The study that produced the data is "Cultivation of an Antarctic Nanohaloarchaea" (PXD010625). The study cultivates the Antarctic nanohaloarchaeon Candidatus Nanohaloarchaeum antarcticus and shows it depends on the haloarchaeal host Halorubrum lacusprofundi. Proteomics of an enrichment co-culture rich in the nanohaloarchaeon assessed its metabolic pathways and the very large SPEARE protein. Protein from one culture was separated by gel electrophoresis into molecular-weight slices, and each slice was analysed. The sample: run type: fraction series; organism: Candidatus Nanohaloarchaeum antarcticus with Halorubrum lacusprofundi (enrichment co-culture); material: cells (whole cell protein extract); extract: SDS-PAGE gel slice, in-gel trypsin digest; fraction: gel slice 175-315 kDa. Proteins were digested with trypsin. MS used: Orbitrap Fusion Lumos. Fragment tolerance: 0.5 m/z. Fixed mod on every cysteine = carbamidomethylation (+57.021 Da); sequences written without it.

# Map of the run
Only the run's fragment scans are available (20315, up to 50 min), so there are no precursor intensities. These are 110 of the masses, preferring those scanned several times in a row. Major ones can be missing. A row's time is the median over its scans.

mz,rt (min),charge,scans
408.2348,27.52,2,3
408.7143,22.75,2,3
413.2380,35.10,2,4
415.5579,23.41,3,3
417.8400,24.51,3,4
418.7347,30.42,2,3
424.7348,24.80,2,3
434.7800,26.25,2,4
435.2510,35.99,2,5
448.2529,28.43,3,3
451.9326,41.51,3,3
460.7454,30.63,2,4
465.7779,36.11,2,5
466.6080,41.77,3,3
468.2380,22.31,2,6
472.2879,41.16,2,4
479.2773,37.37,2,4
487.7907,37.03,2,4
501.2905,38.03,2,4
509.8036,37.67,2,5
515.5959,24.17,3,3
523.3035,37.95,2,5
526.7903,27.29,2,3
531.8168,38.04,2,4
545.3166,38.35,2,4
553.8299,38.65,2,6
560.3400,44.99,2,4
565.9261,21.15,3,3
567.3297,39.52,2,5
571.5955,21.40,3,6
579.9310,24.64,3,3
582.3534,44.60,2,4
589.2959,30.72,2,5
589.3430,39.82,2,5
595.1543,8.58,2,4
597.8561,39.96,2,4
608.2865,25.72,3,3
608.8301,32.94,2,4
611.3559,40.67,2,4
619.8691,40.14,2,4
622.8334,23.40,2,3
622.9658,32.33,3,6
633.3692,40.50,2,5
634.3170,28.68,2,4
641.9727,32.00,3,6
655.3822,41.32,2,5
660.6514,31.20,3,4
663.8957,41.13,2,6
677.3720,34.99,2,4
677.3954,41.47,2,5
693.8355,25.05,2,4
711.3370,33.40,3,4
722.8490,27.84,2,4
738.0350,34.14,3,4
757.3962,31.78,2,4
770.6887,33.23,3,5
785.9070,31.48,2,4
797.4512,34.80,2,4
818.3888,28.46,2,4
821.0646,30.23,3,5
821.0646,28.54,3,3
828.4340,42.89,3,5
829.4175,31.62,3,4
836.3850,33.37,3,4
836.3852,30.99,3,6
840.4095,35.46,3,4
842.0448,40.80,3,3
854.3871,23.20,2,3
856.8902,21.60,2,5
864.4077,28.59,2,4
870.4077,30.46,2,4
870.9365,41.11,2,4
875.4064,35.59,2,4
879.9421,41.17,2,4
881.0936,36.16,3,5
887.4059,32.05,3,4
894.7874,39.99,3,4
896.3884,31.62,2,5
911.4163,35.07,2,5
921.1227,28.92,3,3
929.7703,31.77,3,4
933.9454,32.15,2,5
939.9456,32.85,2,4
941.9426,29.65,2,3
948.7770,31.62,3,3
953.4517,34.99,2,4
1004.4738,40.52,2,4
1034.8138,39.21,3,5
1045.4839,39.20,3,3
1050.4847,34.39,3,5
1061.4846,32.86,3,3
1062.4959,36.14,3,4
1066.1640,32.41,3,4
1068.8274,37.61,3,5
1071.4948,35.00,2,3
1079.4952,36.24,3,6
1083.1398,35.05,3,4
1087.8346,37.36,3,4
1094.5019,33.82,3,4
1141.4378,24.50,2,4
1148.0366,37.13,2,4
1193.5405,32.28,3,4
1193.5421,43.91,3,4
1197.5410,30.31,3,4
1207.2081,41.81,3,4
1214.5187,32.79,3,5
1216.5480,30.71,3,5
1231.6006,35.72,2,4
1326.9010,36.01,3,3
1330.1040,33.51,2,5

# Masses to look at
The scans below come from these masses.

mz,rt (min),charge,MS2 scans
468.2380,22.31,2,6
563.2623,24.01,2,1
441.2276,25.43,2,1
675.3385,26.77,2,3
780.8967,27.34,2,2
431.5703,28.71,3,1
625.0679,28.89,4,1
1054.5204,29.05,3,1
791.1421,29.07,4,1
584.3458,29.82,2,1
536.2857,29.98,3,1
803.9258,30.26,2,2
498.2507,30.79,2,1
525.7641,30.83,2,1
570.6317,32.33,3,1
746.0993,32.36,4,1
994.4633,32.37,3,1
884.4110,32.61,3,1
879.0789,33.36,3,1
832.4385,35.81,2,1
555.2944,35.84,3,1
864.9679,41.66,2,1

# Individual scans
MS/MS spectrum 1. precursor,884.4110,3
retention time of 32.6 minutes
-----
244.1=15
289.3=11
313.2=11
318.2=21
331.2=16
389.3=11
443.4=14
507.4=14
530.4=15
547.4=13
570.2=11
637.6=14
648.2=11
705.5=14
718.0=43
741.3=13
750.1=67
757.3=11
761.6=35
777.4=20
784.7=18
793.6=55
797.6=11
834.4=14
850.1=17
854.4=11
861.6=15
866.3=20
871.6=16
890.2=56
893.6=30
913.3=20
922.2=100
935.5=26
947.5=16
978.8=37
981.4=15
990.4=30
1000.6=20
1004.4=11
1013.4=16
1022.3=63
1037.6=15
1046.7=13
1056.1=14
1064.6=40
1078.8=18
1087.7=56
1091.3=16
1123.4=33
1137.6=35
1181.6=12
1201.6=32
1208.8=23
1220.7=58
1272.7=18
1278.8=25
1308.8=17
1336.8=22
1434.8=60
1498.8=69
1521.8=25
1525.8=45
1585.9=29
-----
ID: FSTAAMSLGSLSPEAHENNSIAM[Oxidation]NR (99%)
Matched peaks: 922.2 -> y17++; 1498.8 -> y13; 750.1 -> y13++; 1022.3 -> y19++; 1087.7 -> y20++; 793.6 -> y14++; 1064.6 -> y9; 978.8 -> y18++; 1123.4 -> y21++; 1201.6 -> y10; 893.6 -> y16++; 1585.9 -> y14; 935.5 -> y8 or b10-H2O; 318.2 -> b3-H2O; 866.3 -> b9; 1078.8 -> y20-H2O++; 1272.7 -> y11; 850.1 -> y15++ or b17-H2O++; 507.4 -> y4; 289.3 -> y2; 389.3 -> b4-H2O

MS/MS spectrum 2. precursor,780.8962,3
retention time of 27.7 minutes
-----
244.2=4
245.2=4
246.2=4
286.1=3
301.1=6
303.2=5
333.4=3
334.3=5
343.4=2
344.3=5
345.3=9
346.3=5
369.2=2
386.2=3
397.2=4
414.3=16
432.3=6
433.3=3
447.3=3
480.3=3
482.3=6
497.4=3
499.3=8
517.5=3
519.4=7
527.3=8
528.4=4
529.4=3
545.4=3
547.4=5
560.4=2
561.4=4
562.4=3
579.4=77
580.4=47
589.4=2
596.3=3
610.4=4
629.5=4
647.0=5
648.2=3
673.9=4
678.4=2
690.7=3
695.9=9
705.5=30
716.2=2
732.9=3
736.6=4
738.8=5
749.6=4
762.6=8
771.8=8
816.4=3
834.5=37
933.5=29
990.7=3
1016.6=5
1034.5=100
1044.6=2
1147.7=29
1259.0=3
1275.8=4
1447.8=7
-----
ID: not identified

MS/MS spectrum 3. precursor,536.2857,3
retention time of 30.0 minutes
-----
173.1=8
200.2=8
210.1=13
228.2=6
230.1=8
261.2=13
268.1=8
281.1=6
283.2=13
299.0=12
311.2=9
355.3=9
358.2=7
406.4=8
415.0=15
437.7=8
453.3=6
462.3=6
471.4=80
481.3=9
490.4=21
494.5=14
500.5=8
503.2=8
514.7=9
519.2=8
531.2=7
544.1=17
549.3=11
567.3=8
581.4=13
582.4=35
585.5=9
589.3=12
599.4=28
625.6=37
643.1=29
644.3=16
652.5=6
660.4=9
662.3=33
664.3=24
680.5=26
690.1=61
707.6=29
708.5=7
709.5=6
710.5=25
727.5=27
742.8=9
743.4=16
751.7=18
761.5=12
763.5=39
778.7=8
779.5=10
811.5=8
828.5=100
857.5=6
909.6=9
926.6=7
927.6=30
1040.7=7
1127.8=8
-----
ID: ATGSYSLVTQQPLGGK (99%)
Matched peaks: 828.5 -> y8; 471.4 -> y5; 582.4 -> y6-NH3; 662.3 -> b7-H2O; 927.6 -> y9; 599.4 -> y6; 727.5 -> y7; 680.5 -> y13-H2O++ or b7; 710.5 -> y7-NH3; 415.0 -> y8++; 581.4 -> y6-H2O; 261.2 -> y3; 761.5 -> b8-H2O; 549.3 -> b6-H2O; 779.5 -> b8; 909.6 -> y9-H2O; 173.1 -> b2; 811.5 -> y8-NH3; 230.1 -> b3; 567.3 -> b6; 1127.8 -> y11; 1040.7 -> y10; 453.3 -> y5-H2O; 462.3 -> b5-H2O; 652.5 -> a7

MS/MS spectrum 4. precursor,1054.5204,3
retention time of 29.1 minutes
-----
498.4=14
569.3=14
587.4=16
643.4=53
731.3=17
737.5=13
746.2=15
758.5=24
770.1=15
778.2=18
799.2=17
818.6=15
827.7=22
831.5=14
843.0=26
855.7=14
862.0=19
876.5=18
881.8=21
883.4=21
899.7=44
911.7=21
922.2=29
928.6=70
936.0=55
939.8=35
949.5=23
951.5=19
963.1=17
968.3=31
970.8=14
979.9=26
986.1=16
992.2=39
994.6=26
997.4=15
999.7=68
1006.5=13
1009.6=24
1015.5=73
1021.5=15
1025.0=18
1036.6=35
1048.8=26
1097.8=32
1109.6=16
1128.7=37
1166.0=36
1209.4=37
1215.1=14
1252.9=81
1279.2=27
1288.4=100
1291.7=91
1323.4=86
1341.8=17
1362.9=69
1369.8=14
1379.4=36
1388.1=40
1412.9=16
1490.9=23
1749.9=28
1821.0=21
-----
ID: TSAGAQAASSHTGTLAGSDKAYEAGLDQAGVIR (99%)
Matched peaks: 1288.4 -> y26++; 1291.7 -> y12; 1252.9 -> y25++; 928.6 -> y9; 1362.9 -> y13; 999.7 -> y10; 936.0 -> b21++; 643.4 -> y6; 1388.1 -> b30++ or y28++; 992.2 -> y31+++; 1209.4 -> y24++; 1128.7 -> y11; 1166.0 -> y23++; 1749.9 -> y17; 1279.2 -> y26-H2O++; 1048.8 -> p-H2O+++; 758.5 -> y7; 949.5 -> y29+++; 1490.9 -> y14; 1821.0 -> y18; 951.5 -> b11-H2O; 1341.8 -> b15; 587.4 -> b7; 746.2 -> y14++; 770.1 -> b18-H2O++; 498.4 -> y5-NH3 or b6-H2O; 569.3 -> b7-H2O

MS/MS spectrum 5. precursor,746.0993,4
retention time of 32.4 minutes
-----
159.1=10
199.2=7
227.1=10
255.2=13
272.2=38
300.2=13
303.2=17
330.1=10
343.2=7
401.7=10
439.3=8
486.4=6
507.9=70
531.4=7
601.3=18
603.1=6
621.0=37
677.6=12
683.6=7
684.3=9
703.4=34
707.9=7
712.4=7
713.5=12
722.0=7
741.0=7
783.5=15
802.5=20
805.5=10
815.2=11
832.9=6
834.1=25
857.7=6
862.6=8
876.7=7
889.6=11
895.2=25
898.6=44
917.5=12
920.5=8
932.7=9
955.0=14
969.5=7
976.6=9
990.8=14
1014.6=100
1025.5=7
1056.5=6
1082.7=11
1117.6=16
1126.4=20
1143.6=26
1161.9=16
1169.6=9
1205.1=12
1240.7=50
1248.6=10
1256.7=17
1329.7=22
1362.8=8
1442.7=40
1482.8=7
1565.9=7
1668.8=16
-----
ID: WLGESSASDDRPDPDLPEPDVGDLDKR (99%)
Matched peaks: 1014.6 -> y9; 507.9 -> y9++; 1240.7 -> y11; 272.2 -> a2; 621.0 -> y11++; 703.4 -> y6; 1143.6 -> y10; 802.5 -> y7; 1126.4 -> y20++; 303.2 -> y2; 1161.9 -> y21++; 783.5 -> y14++; 300.2 -> b2; 917.5 -> y8; 1205.1 -> y22++; 677.6 -> y12++; 889.6 -> y16++; 1082.7 -> y19++; 815.2 -> b15++; 1248.6 -> y23++; 159.1 -> W immonium; 401.7 -> y7++; 932.7 -> y26+++; 862.6 -> b16-H2O++; 1025.5 -> y18++; 1565.9 -> y14; 531.4 -> y4; 603.1 -> b11++; 486.4 -> b4

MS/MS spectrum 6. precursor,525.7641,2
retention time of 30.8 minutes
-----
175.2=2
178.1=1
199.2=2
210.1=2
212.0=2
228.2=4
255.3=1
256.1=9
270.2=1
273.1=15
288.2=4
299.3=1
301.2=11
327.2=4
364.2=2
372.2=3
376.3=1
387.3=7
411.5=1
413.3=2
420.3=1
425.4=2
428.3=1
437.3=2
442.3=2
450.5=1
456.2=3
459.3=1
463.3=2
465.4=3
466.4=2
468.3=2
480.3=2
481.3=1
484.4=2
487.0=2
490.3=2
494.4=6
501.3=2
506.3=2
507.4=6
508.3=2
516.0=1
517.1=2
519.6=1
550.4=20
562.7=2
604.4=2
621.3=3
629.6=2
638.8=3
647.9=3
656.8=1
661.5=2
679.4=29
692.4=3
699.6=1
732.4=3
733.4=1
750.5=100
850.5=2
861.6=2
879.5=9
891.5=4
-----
ID: GKDADEFIR (45%)
Matched peaks: 750.5 -> y6; 679.4 -> y5; 273.1 -> a3; 301.2 -> b3; 288.2 -> y2; 372.2 -> b4; 732.4 -> y6-H2O; 175.2 -> y1; 661.5 -> y5-H2O

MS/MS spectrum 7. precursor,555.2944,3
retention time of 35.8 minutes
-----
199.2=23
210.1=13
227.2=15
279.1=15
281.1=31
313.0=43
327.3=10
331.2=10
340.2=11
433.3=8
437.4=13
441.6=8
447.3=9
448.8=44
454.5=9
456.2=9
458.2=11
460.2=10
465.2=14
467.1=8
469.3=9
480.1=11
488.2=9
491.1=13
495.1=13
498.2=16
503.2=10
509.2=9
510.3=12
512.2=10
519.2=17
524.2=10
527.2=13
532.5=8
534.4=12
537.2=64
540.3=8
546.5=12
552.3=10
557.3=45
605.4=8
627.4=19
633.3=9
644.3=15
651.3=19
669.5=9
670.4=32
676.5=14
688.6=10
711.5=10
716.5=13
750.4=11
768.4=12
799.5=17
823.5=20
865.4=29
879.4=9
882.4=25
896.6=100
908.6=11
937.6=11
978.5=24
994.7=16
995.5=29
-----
ID: FAYSTVVPELPEGVR (99%)
Matched peaks: 896.6 -> y8; 557.3 -> y5; 448.8 -> y8++; 670.4 -> y6; 865.4 -> b8; 995.5 -> y9; 799.5 -> y7; 768.4 -> b7; 552.3 -> b5-H2O; 460.2 -> y4; 331.2 -> y3; 469.3 -> b4; 540.3 -> y5-NH3; 433.3 -> b8++

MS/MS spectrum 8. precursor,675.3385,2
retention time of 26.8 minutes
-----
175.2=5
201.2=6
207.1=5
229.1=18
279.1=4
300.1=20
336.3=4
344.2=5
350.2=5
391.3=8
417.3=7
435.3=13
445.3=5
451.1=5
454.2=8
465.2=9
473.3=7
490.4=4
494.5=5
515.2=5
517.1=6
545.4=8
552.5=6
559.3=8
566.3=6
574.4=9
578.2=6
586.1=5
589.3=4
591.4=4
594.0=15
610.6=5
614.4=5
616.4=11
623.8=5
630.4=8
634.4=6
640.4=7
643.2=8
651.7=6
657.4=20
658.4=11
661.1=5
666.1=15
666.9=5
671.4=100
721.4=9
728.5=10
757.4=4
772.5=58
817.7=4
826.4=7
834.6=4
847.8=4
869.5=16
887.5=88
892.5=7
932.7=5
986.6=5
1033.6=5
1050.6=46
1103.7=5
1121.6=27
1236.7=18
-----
ID: LDAYDTPTAQVR (99%)
Matched peaks: 671.4 -> y6; 887.5 -> y8; 772.5 -> y7; 1050.6 -> y9; 1121.6 -> y10; 300.1 -> b3; 1236.7 -> y11; 229.1 -> b2; 869.5 -> y8-H2O; 435.3 -> a4 or y8-H2O++; 574.4 -> y5; 473.3 -> y4; 578.2 -> b5; 201.2 -> a2; 175.2 -> y1; 445.3 -> b4-H2O; 1033.6 -> y9-NH3; 1103.7 -> y10-H2O; 336.3 -> y6++

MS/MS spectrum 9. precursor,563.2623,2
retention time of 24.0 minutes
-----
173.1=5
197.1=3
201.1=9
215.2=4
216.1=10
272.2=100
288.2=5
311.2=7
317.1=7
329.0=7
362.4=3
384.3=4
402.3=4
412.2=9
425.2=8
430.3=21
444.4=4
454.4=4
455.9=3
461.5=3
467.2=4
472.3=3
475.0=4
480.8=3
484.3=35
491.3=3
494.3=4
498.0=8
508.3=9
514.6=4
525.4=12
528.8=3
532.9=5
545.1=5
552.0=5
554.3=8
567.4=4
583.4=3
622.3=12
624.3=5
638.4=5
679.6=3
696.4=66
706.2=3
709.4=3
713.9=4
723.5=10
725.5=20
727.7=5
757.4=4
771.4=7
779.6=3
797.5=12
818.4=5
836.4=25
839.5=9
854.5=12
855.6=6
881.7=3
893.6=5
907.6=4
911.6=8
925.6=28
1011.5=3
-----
ID: [Acetyl]-ATNTPDPDPR (99%)
Matched peaks: 272.2 -> y2; 696.4 -> y6; 484.3 -> y4; 836.4 -> b8-H2O; 430.3 -> b4; 797.5 -> y7; 854.5 -> b8; 412.2 -> b4-H2O; 911.6 -> y8; 554.3 -> p-H2O++; 311.2 -> b3-H2O; 855.6 -> b8 M+1; 893.6 -> y8-H2O; 624.3 -> b6-H2O; 402.3 -> a4; 215.2 -> b2; 197.1 -> b2-H2O

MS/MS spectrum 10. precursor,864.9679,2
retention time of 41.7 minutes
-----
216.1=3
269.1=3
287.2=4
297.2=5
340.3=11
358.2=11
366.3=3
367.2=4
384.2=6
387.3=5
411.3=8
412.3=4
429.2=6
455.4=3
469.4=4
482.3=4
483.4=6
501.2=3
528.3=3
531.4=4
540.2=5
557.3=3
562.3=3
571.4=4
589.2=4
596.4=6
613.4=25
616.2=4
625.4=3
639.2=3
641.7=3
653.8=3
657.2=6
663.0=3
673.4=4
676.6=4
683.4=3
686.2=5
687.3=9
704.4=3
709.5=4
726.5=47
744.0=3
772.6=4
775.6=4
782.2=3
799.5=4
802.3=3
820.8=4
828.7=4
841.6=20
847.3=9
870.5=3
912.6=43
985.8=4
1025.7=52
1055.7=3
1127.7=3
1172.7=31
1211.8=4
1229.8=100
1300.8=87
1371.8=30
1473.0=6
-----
ID: AANTAAGFLAELPEVVR (99%)
Matched peaks: 1229.8 -> y11; 1300.8 -> y12; 1025.7 -> y9; 912.6 -> y8; 1172.7 -> y10; 1371.8 -> y13; 841.6 -> y7; 340.3 -> b4-H2O; 358.2 -> b4; 687.3 -> b8-NH3; 411.3 -> b5-H2O; 1473.0 -> y14; 483.4 -> b6-NH3; 429.2 -> b5; 540.2 -> b7-NH3; 799.5 -> b9-H2O; 482.3 -> b6-H2O; 1211.8 -> y11-H2O; 704.4 -> b8; 557.3 -> b7; 870.5 -> b10-H2O

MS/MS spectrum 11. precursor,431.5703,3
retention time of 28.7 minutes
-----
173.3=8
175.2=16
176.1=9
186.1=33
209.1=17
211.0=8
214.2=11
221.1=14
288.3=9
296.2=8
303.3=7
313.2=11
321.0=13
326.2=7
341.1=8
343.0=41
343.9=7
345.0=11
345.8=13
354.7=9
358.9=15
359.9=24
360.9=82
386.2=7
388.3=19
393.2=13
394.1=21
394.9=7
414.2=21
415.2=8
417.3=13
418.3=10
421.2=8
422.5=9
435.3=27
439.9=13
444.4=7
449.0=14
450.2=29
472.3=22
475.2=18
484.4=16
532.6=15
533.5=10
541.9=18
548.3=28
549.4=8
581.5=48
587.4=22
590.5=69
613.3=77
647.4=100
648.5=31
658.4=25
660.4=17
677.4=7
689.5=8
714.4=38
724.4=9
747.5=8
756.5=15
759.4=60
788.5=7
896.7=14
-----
ID: IPDAHTADALIR (99%)
Matched peaks: 590.5 -> y11++; 759.4 -> y7; 658.4 -> y6; 587.4 -> y5; 472.3 -> y4; 394.1 -> y11+++; 541.9 -> y10++; 484.4 -> y9++; 175.2 -> y1; 896.7 -> y8; 449.0 -> y8++; 288.3 -> y2; 211.0 -> b2; 326.2 -> b3

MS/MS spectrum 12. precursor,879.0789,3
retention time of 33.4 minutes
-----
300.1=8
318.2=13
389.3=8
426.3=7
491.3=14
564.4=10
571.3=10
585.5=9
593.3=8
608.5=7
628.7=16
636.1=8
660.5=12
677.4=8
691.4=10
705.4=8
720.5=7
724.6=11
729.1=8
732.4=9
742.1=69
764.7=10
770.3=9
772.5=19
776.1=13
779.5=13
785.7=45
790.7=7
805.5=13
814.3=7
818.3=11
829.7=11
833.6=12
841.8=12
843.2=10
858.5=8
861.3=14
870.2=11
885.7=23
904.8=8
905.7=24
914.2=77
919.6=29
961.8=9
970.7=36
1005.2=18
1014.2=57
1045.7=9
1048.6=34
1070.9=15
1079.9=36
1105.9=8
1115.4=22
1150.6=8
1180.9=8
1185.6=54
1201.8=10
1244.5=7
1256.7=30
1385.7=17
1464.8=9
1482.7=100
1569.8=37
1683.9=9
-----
Relative to scan 1, the neutral mass is about 16.00 Da lighter. Moved by the same mass: that scan's y4 to 491.3, y9 to 1048.6, y10 to 1185.6, y11 to 1256.7, y13 to 1482.7.
ID: FSTAAMSLGSLSPEAHENNSIAMNR (98%)
Matched peaks: 1482.7 -> y13; 914.2 -> y17++; 742.1 -> y13++; 1014.2 -> y19++; 1185.6 -> y10; 785.7 -> y14++; 1569.8 -> y14; 970.7 -> y18++; 1079.9 -> y20++; 1048.6 -> y9; 1256.7 -> y11; 919.6 -> y8; 885.7 -> y16++; 1115.4 -> y21++; 1005.2 -> y19-H2O++; 1385.7 -> y12; 491.3 -> y4; 805.5 -> y7; 318.2 -> b3-H2O; 691.4 -> y6; 1464.8 -> y13-H2O; 961.8 -> y18-H2O++; 1150.6 -> y22++; 593.3 -> y10++; 389.3 -> b4-H2O; 720.5 -> y20+++; 1244.5 -> y24++

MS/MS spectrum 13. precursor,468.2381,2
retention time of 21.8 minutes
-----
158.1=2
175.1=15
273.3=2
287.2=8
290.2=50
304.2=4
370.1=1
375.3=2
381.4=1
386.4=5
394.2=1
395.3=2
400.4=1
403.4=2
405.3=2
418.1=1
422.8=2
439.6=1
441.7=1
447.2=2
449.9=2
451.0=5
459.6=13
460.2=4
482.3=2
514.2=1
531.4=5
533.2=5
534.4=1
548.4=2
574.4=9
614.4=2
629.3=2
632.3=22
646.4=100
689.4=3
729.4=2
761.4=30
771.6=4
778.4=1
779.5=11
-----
ID: FRVQDDR (80%)
Matched peaks: 646.4 -> b5; 290.2 -> y2; 761.4 -> b6; 632.3 -> y5; 175.1 -> y1; 459.6 -> p-H2O++; 287.2 -> b2-NH3; 533.2 -> y4; 531.4 -> b4; 304.2 -> b2; 771.6 -> y6-NH3; 273.3 -> y2-NH3; 158.1 -> y1-NH3; 629.3 -> b5-NH3; 403.4 -> b3; 534.4 -> y4 M+1

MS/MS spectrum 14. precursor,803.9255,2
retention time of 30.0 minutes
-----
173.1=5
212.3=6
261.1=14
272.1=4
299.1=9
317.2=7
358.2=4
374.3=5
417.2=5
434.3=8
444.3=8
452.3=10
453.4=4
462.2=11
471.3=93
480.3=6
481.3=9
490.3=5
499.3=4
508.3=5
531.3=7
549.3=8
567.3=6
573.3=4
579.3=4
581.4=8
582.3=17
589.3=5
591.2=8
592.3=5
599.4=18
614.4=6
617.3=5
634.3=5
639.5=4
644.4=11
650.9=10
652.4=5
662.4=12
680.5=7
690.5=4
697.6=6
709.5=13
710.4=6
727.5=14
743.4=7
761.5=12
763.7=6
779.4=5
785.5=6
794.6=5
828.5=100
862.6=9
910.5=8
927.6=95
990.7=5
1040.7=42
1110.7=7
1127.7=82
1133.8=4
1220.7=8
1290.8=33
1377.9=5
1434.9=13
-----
Same neutral mass as scan 3, in a different charge state and at about the same time. Recurring here: scan 3's y3, y5, y6, y7, y8, y9, y10 and y11.
ID: ATGSYSLVTQQPLGGK (99%)
Matched peaks: 828.5 -> y8; 927.6 -> y9; 471.3 -> y5; 1127.7 -> y11; 1040.7 -> y10; 1290.8 -> y12; 599.4 -> y6; 582.3 -> y6-NH3; 727.5 -> y7; 261.1 -> y3; 1434.9 -> y14; 662.4 -> b7-H2O; 761.5 -> b8-H2O; 462.2 -> b5-H2O; 452.3 -> a5; 299.1 -> b4-H2O; 862.6 -> b9-H2O; 581.4 -> y6-H2O; 910.5 -> y9-NH3; 549.3 -> b6-H2O; 1110.7 -> y11-NH3; 317.2 -> b4; 680.5 -> b7; 212.3 -> b3-H2O; 567.3 -> b6; 480.3 -> b5; 652.4 -> a7; 779.4 -> b8; 173.1 -> b2; 1377.9 -> y13; 374.3 -> y4

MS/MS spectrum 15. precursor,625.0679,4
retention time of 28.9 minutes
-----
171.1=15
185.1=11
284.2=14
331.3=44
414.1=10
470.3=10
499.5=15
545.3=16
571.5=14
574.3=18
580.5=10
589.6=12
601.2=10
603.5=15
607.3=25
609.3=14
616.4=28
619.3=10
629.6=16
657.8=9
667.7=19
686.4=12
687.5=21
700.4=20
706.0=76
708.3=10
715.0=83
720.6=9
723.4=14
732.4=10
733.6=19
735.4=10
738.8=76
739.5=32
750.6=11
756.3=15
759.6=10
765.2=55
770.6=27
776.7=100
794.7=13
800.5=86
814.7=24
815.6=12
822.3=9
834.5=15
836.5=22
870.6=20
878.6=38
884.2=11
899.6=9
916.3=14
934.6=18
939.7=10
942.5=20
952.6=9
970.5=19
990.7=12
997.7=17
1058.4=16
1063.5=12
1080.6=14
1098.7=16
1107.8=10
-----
ID: VAIVDDKQTVGGNCTHWATIPSK (99%)
Matched peaks: 776.7 -> y21+++; 800.5 -> y22+++; 715.0 -> y13++; 738.8 -> y20+++; 706.0 -> y19+++ or y13-H2O++; 331.3 -> y3; 616.4 -> y6; 970.5 -> b9; 1058.4 -> y19++; 545.3 -> y5; 171.1 -> b2; 723.4 -> b7-H2O or b20+++; 284.2 -> b3; 686.4 -> y12++; 470.3 -> y8++ or a5; 1107.8 -> y20++; 939.7 -> y8; 720.6 -> b14-H2O++; 657.8 -> y11++; 952.6 -> b9-H2O

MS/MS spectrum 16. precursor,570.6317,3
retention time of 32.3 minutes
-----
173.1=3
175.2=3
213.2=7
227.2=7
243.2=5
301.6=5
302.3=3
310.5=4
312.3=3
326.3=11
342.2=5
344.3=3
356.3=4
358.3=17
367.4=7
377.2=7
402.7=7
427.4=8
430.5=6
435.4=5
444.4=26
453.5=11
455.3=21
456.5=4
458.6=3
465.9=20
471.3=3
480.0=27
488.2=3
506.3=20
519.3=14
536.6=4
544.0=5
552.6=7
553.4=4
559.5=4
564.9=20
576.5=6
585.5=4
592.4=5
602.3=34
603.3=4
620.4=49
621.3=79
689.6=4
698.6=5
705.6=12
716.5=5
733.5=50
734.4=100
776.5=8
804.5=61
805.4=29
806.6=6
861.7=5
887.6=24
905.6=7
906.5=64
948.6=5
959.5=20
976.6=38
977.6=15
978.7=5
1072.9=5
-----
ID: RGAYATLATALDETTR (99%)
Matched peaks: 734.4 -> y6; 621.3 -> y5; 906.5 -> y8; 804.5 -> b8; 733.5 -> b7; 620.4 -> b6; 976.6 -> b10; 602.3 -> b6-H2O; 805.4 -> y7; 480.0 -> b10-H2O++; 444.4 -> b9-H2O++; 887.6 -> b9-H2O; 564.9 -> p-H2O+++; 959.5 -> y9-H2O or b10-NH3; 506.3 -> y4; 519.3 -> b5; 453.5 -> b9++; 776.5 -> a8; 402.7 -> b8++; 905.6 -> b9; 377.2 -> y3; 806.6 -> y7 M+1; 592.4 -> a6; 175.2 -> y1

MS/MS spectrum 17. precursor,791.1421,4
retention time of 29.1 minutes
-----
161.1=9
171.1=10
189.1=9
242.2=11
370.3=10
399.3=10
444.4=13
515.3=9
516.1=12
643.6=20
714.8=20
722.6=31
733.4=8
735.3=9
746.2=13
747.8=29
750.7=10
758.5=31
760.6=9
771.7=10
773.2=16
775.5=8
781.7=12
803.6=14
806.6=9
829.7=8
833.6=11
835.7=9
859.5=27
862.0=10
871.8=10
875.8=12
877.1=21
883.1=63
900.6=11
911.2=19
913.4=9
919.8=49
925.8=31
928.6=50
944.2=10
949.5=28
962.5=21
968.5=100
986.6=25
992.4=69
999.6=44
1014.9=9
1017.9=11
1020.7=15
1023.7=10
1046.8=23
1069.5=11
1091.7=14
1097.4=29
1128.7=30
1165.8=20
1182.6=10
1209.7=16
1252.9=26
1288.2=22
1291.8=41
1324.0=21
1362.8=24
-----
The same neutral mass as scan 4, in a different charge state and at about the same time. Shared peaks include that scan's y11, y12, y13, y14++, y23++, y25++, y26++ and y29+++.
ID: TSAGAQAASSHTGTLAGSDKAYEAGLDQAGVIR (99%)
Matched peaks: 968.5 -> y30+++; 883.1 -> y27+++ or b28+++; 928.6 -> y9; 999.6 -> y10; 1291.8 -> y12; 925.8 -> y28+++ or b30+++; 758.5 -> y7; 1128.7 -> y11; 1097.4 -> y22++; 949.5 -> y29+++; 859.5 -> y26+++; 1252.9 -> y25++; 1362.8 -> y13; 1046.8 -> y21++; 1288.2 -> y26++; 1324.0 -> y27++; 643.6 -> y6; 1165.8 -> y23++; 911.2 -> y18++; 803.6 -> y15++; 746.2 -> y14++; 444.4 -> y4; 875.8 -> y17++; 1017.9 -> b22++ or y20++; 900.6 -> b20++; 242.2 -> b3-H2O; 171.1 -> b2-H2O; 370.3 -> b5-H2O or y3-NH3; 806.6 -> y24+++; 161.1 -> a2; 189.1 -> b2

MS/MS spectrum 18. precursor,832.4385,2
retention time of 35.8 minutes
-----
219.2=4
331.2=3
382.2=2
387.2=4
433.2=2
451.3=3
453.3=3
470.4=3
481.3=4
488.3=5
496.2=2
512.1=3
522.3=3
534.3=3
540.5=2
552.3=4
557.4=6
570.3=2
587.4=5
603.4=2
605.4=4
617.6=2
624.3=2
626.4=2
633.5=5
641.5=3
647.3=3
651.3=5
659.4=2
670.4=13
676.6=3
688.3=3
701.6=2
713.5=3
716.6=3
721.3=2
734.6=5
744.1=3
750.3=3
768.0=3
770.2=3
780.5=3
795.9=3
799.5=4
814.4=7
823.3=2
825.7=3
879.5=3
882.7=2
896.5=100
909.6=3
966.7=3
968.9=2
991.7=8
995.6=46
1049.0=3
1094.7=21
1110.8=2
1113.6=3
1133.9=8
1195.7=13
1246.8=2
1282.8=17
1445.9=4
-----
Same neutral mass as scan 7, in a different charge state and at about the same time. Shared peaks include that scan's y3, y5, y6, y7, y8 and y9.
ID: FAYSTVVPELPEGVR (99%)
Matched peaks: 896.5 -> y8; 995.6 -> y9; 1094.7 -> y10; 1282.8 -> y12; 1195.7 -> y11; 670.4 -> y6; 557.4 -> y5; 651.3 -> b6-H2O; 1445.9 -> y13; 799.5 -> y7; 219.2 -> b2; 552.3 -> b5-H2O; 879.5 -> y8-NH3; 451.3 -> b4-H2O; 331.2 -> y3; 382.2 -> b3; 570.3 -> b5

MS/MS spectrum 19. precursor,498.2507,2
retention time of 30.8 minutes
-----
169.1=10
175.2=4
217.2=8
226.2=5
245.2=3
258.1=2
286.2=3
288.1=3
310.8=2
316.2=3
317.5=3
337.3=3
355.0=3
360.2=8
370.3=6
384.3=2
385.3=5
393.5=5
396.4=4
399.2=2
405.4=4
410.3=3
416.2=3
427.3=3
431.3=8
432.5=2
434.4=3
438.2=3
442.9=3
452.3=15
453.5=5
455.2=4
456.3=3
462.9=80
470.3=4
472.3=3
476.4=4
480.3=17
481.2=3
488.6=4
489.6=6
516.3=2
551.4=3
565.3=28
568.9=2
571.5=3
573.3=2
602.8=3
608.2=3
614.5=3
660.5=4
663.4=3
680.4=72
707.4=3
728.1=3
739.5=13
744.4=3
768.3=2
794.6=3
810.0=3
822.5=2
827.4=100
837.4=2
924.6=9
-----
ID: APFDLYNR (99%)
Matched peaks: 827.4 -> y6; 462.9 -> y7++; 680.4 -> y5; 565.3 -> y4; 452.3 -> y3; 169.1 -> b2; 924.6 -> y7; 431.3 -> b4; 453.5 -> y3 M+1; 175.2 -> y1; 316.2 -> b3; 663.4 -> y5-NH3; 707.4 -> b6; 516.3 -> a5

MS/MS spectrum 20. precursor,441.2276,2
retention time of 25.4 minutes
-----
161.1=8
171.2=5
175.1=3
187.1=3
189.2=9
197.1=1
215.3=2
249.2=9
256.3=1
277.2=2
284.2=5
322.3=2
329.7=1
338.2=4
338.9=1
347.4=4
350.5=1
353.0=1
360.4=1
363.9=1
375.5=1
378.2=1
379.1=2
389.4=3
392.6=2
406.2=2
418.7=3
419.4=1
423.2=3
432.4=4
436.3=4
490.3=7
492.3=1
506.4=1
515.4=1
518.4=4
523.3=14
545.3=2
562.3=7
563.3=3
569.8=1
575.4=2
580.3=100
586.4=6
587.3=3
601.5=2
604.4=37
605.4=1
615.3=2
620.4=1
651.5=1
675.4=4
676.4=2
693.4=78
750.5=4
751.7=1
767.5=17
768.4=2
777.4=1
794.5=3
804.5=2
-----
ID: STLGSNFR (99%)
Matched peaks: 580.3 -> y5; 693.4 -> y6; 523.3 -> y4; 189.2 -> b2; 161.1 -> a2; 562.3 -> y5-H2O; 284.2 -> b3-H2O; 171.2 -> b2-H2O; 432.4 -> p-H2O++; 675.4 -> y6-H2O; 347.4 -> y6++; 436.3 -> y3; 794.5 -> y7; 175.1 -> y1

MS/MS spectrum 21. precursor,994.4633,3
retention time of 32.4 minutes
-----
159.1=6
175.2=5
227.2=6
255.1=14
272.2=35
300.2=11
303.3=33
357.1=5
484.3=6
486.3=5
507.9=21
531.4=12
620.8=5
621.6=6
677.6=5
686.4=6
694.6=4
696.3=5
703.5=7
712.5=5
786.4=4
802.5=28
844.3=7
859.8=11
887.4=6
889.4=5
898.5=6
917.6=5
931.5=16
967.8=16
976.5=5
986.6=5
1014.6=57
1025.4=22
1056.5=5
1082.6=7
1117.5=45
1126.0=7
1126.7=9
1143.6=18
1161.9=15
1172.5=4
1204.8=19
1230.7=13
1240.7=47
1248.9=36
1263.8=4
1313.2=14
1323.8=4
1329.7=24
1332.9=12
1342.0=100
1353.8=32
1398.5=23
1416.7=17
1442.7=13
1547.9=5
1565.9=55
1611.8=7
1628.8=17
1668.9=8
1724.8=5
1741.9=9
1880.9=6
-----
Same neutral mass as scan 5, in a different charge state and at about the same time. Recurring here: that scan's y12++, y14, y16++, y18++, y19++, y20++, y21++ and y23++.
ID: WLGESSASDDRPDPDLPEPDVGDLDKR (99%)
Matched peaks: 1342.0 -> y25++; 1014.6 -> y9; 1565.9 -> y14; 1240.7 -> y11; 1248.9 -> y23++; 272.2 -> a2; 303.3 -> y2; 1353.8 -> y12; 802.5 -> y7; 1398.5 -> y26++; 1025.4 -> y18++; 507.9 -> y9++; 1143.6 -> y10; 1416.7 -> b13; 1628.8 -> b15; 967.8 -> y17++; 1161.9 -> y21++; 1313.2 -> y24++; 1332.9 -> y25-H2O++; 531.4 -> y4; 300.2 -> b2; 1741.9 -> b16; 1611.8 -> b15-NH3; 703.5 -> y6; 1126.0 -> y20++; 1082.6 -> y19++; 686.4 -> y6-NH3; 620.8 -> y11++; 1547.9 -> y14-H2O; 1724.8 -> b16-NH3; 175.2 -> y1; 357.1 -> b3; 917.6 -> y8; 889.4 -> y16++; 677.6 -> y12++; 486.3 -> b4

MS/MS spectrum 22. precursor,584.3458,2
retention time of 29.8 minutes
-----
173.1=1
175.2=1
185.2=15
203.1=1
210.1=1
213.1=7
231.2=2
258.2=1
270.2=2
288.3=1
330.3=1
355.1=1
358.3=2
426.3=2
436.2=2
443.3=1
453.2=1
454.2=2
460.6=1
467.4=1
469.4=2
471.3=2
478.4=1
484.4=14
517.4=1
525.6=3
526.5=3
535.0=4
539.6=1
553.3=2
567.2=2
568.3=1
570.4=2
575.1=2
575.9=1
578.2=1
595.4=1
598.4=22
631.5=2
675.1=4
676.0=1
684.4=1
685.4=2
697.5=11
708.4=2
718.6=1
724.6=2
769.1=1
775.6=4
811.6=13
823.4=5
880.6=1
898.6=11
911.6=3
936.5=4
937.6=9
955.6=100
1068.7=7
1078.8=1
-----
ID: VLGSNVNPVLR (99%)
Matched peaks: 955.6 -> y9; 598.4 -> y5; 185.2 -> a2; 484.4 -> y4; 811.6 -> y7; 898.6 -> y8; 697.5 -> y6; 937.6 -> y9-H2O; 1068.7 -> y10; 213.1 -> b2; 535.0 -> y10++; 454.2 -> b5-NH3; 469.4 -> y9-H2O++; 471.3 -> b5

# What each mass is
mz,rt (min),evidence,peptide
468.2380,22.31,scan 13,FRVQDDR (uncertain)
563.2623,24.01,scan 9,[Acetyl]-ATNTPDPDPR
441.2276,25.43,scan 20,STLGSNFR
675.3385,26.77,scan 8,LDAYDTPTAQVR
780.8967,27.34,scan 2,unassigned
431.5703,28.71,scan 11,IPDAHTADALIR
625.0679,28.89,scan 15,VAIVDDKQTVGGNCTHWATIPSK
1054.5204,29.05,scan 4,TSAGAQAASSHTGTLAGSDKAYEAGLDQAGVIR
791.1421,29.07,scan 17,TSAGAQAASSHTGTLAGSDKAYEAGLDQAGVIR
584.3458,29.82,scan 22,VLGSNVNPVLR
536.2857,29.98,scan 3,ATGSYSLVTQQPLGGK
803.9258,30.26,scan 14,ATGSYSLVTQQPLGGK
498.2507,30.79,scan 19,APFDLYNR
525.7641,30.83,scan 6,GKDADEFIR (only a guess)
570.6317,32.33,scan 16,RGAYATLATALDETTR
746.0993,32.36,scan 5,WLGESSASDDRPDPDLPEPDVGDLDKR
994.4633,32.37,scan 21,WLGESSASDDRPDPDLPEPDVGDLDKR
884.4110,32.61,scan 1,FSTAAMSLGSLSPEAHENNSIAM[Oxidation]NR
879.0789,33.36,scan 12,FSTAAMSLGSLSPEAHENNSIAMNR
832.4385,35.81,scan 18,FAYSTVVPELPEGVR
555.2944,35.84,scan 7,FAYSTVVPELPEGVR
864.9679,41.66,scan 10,AANTAAGFLAELPEVVR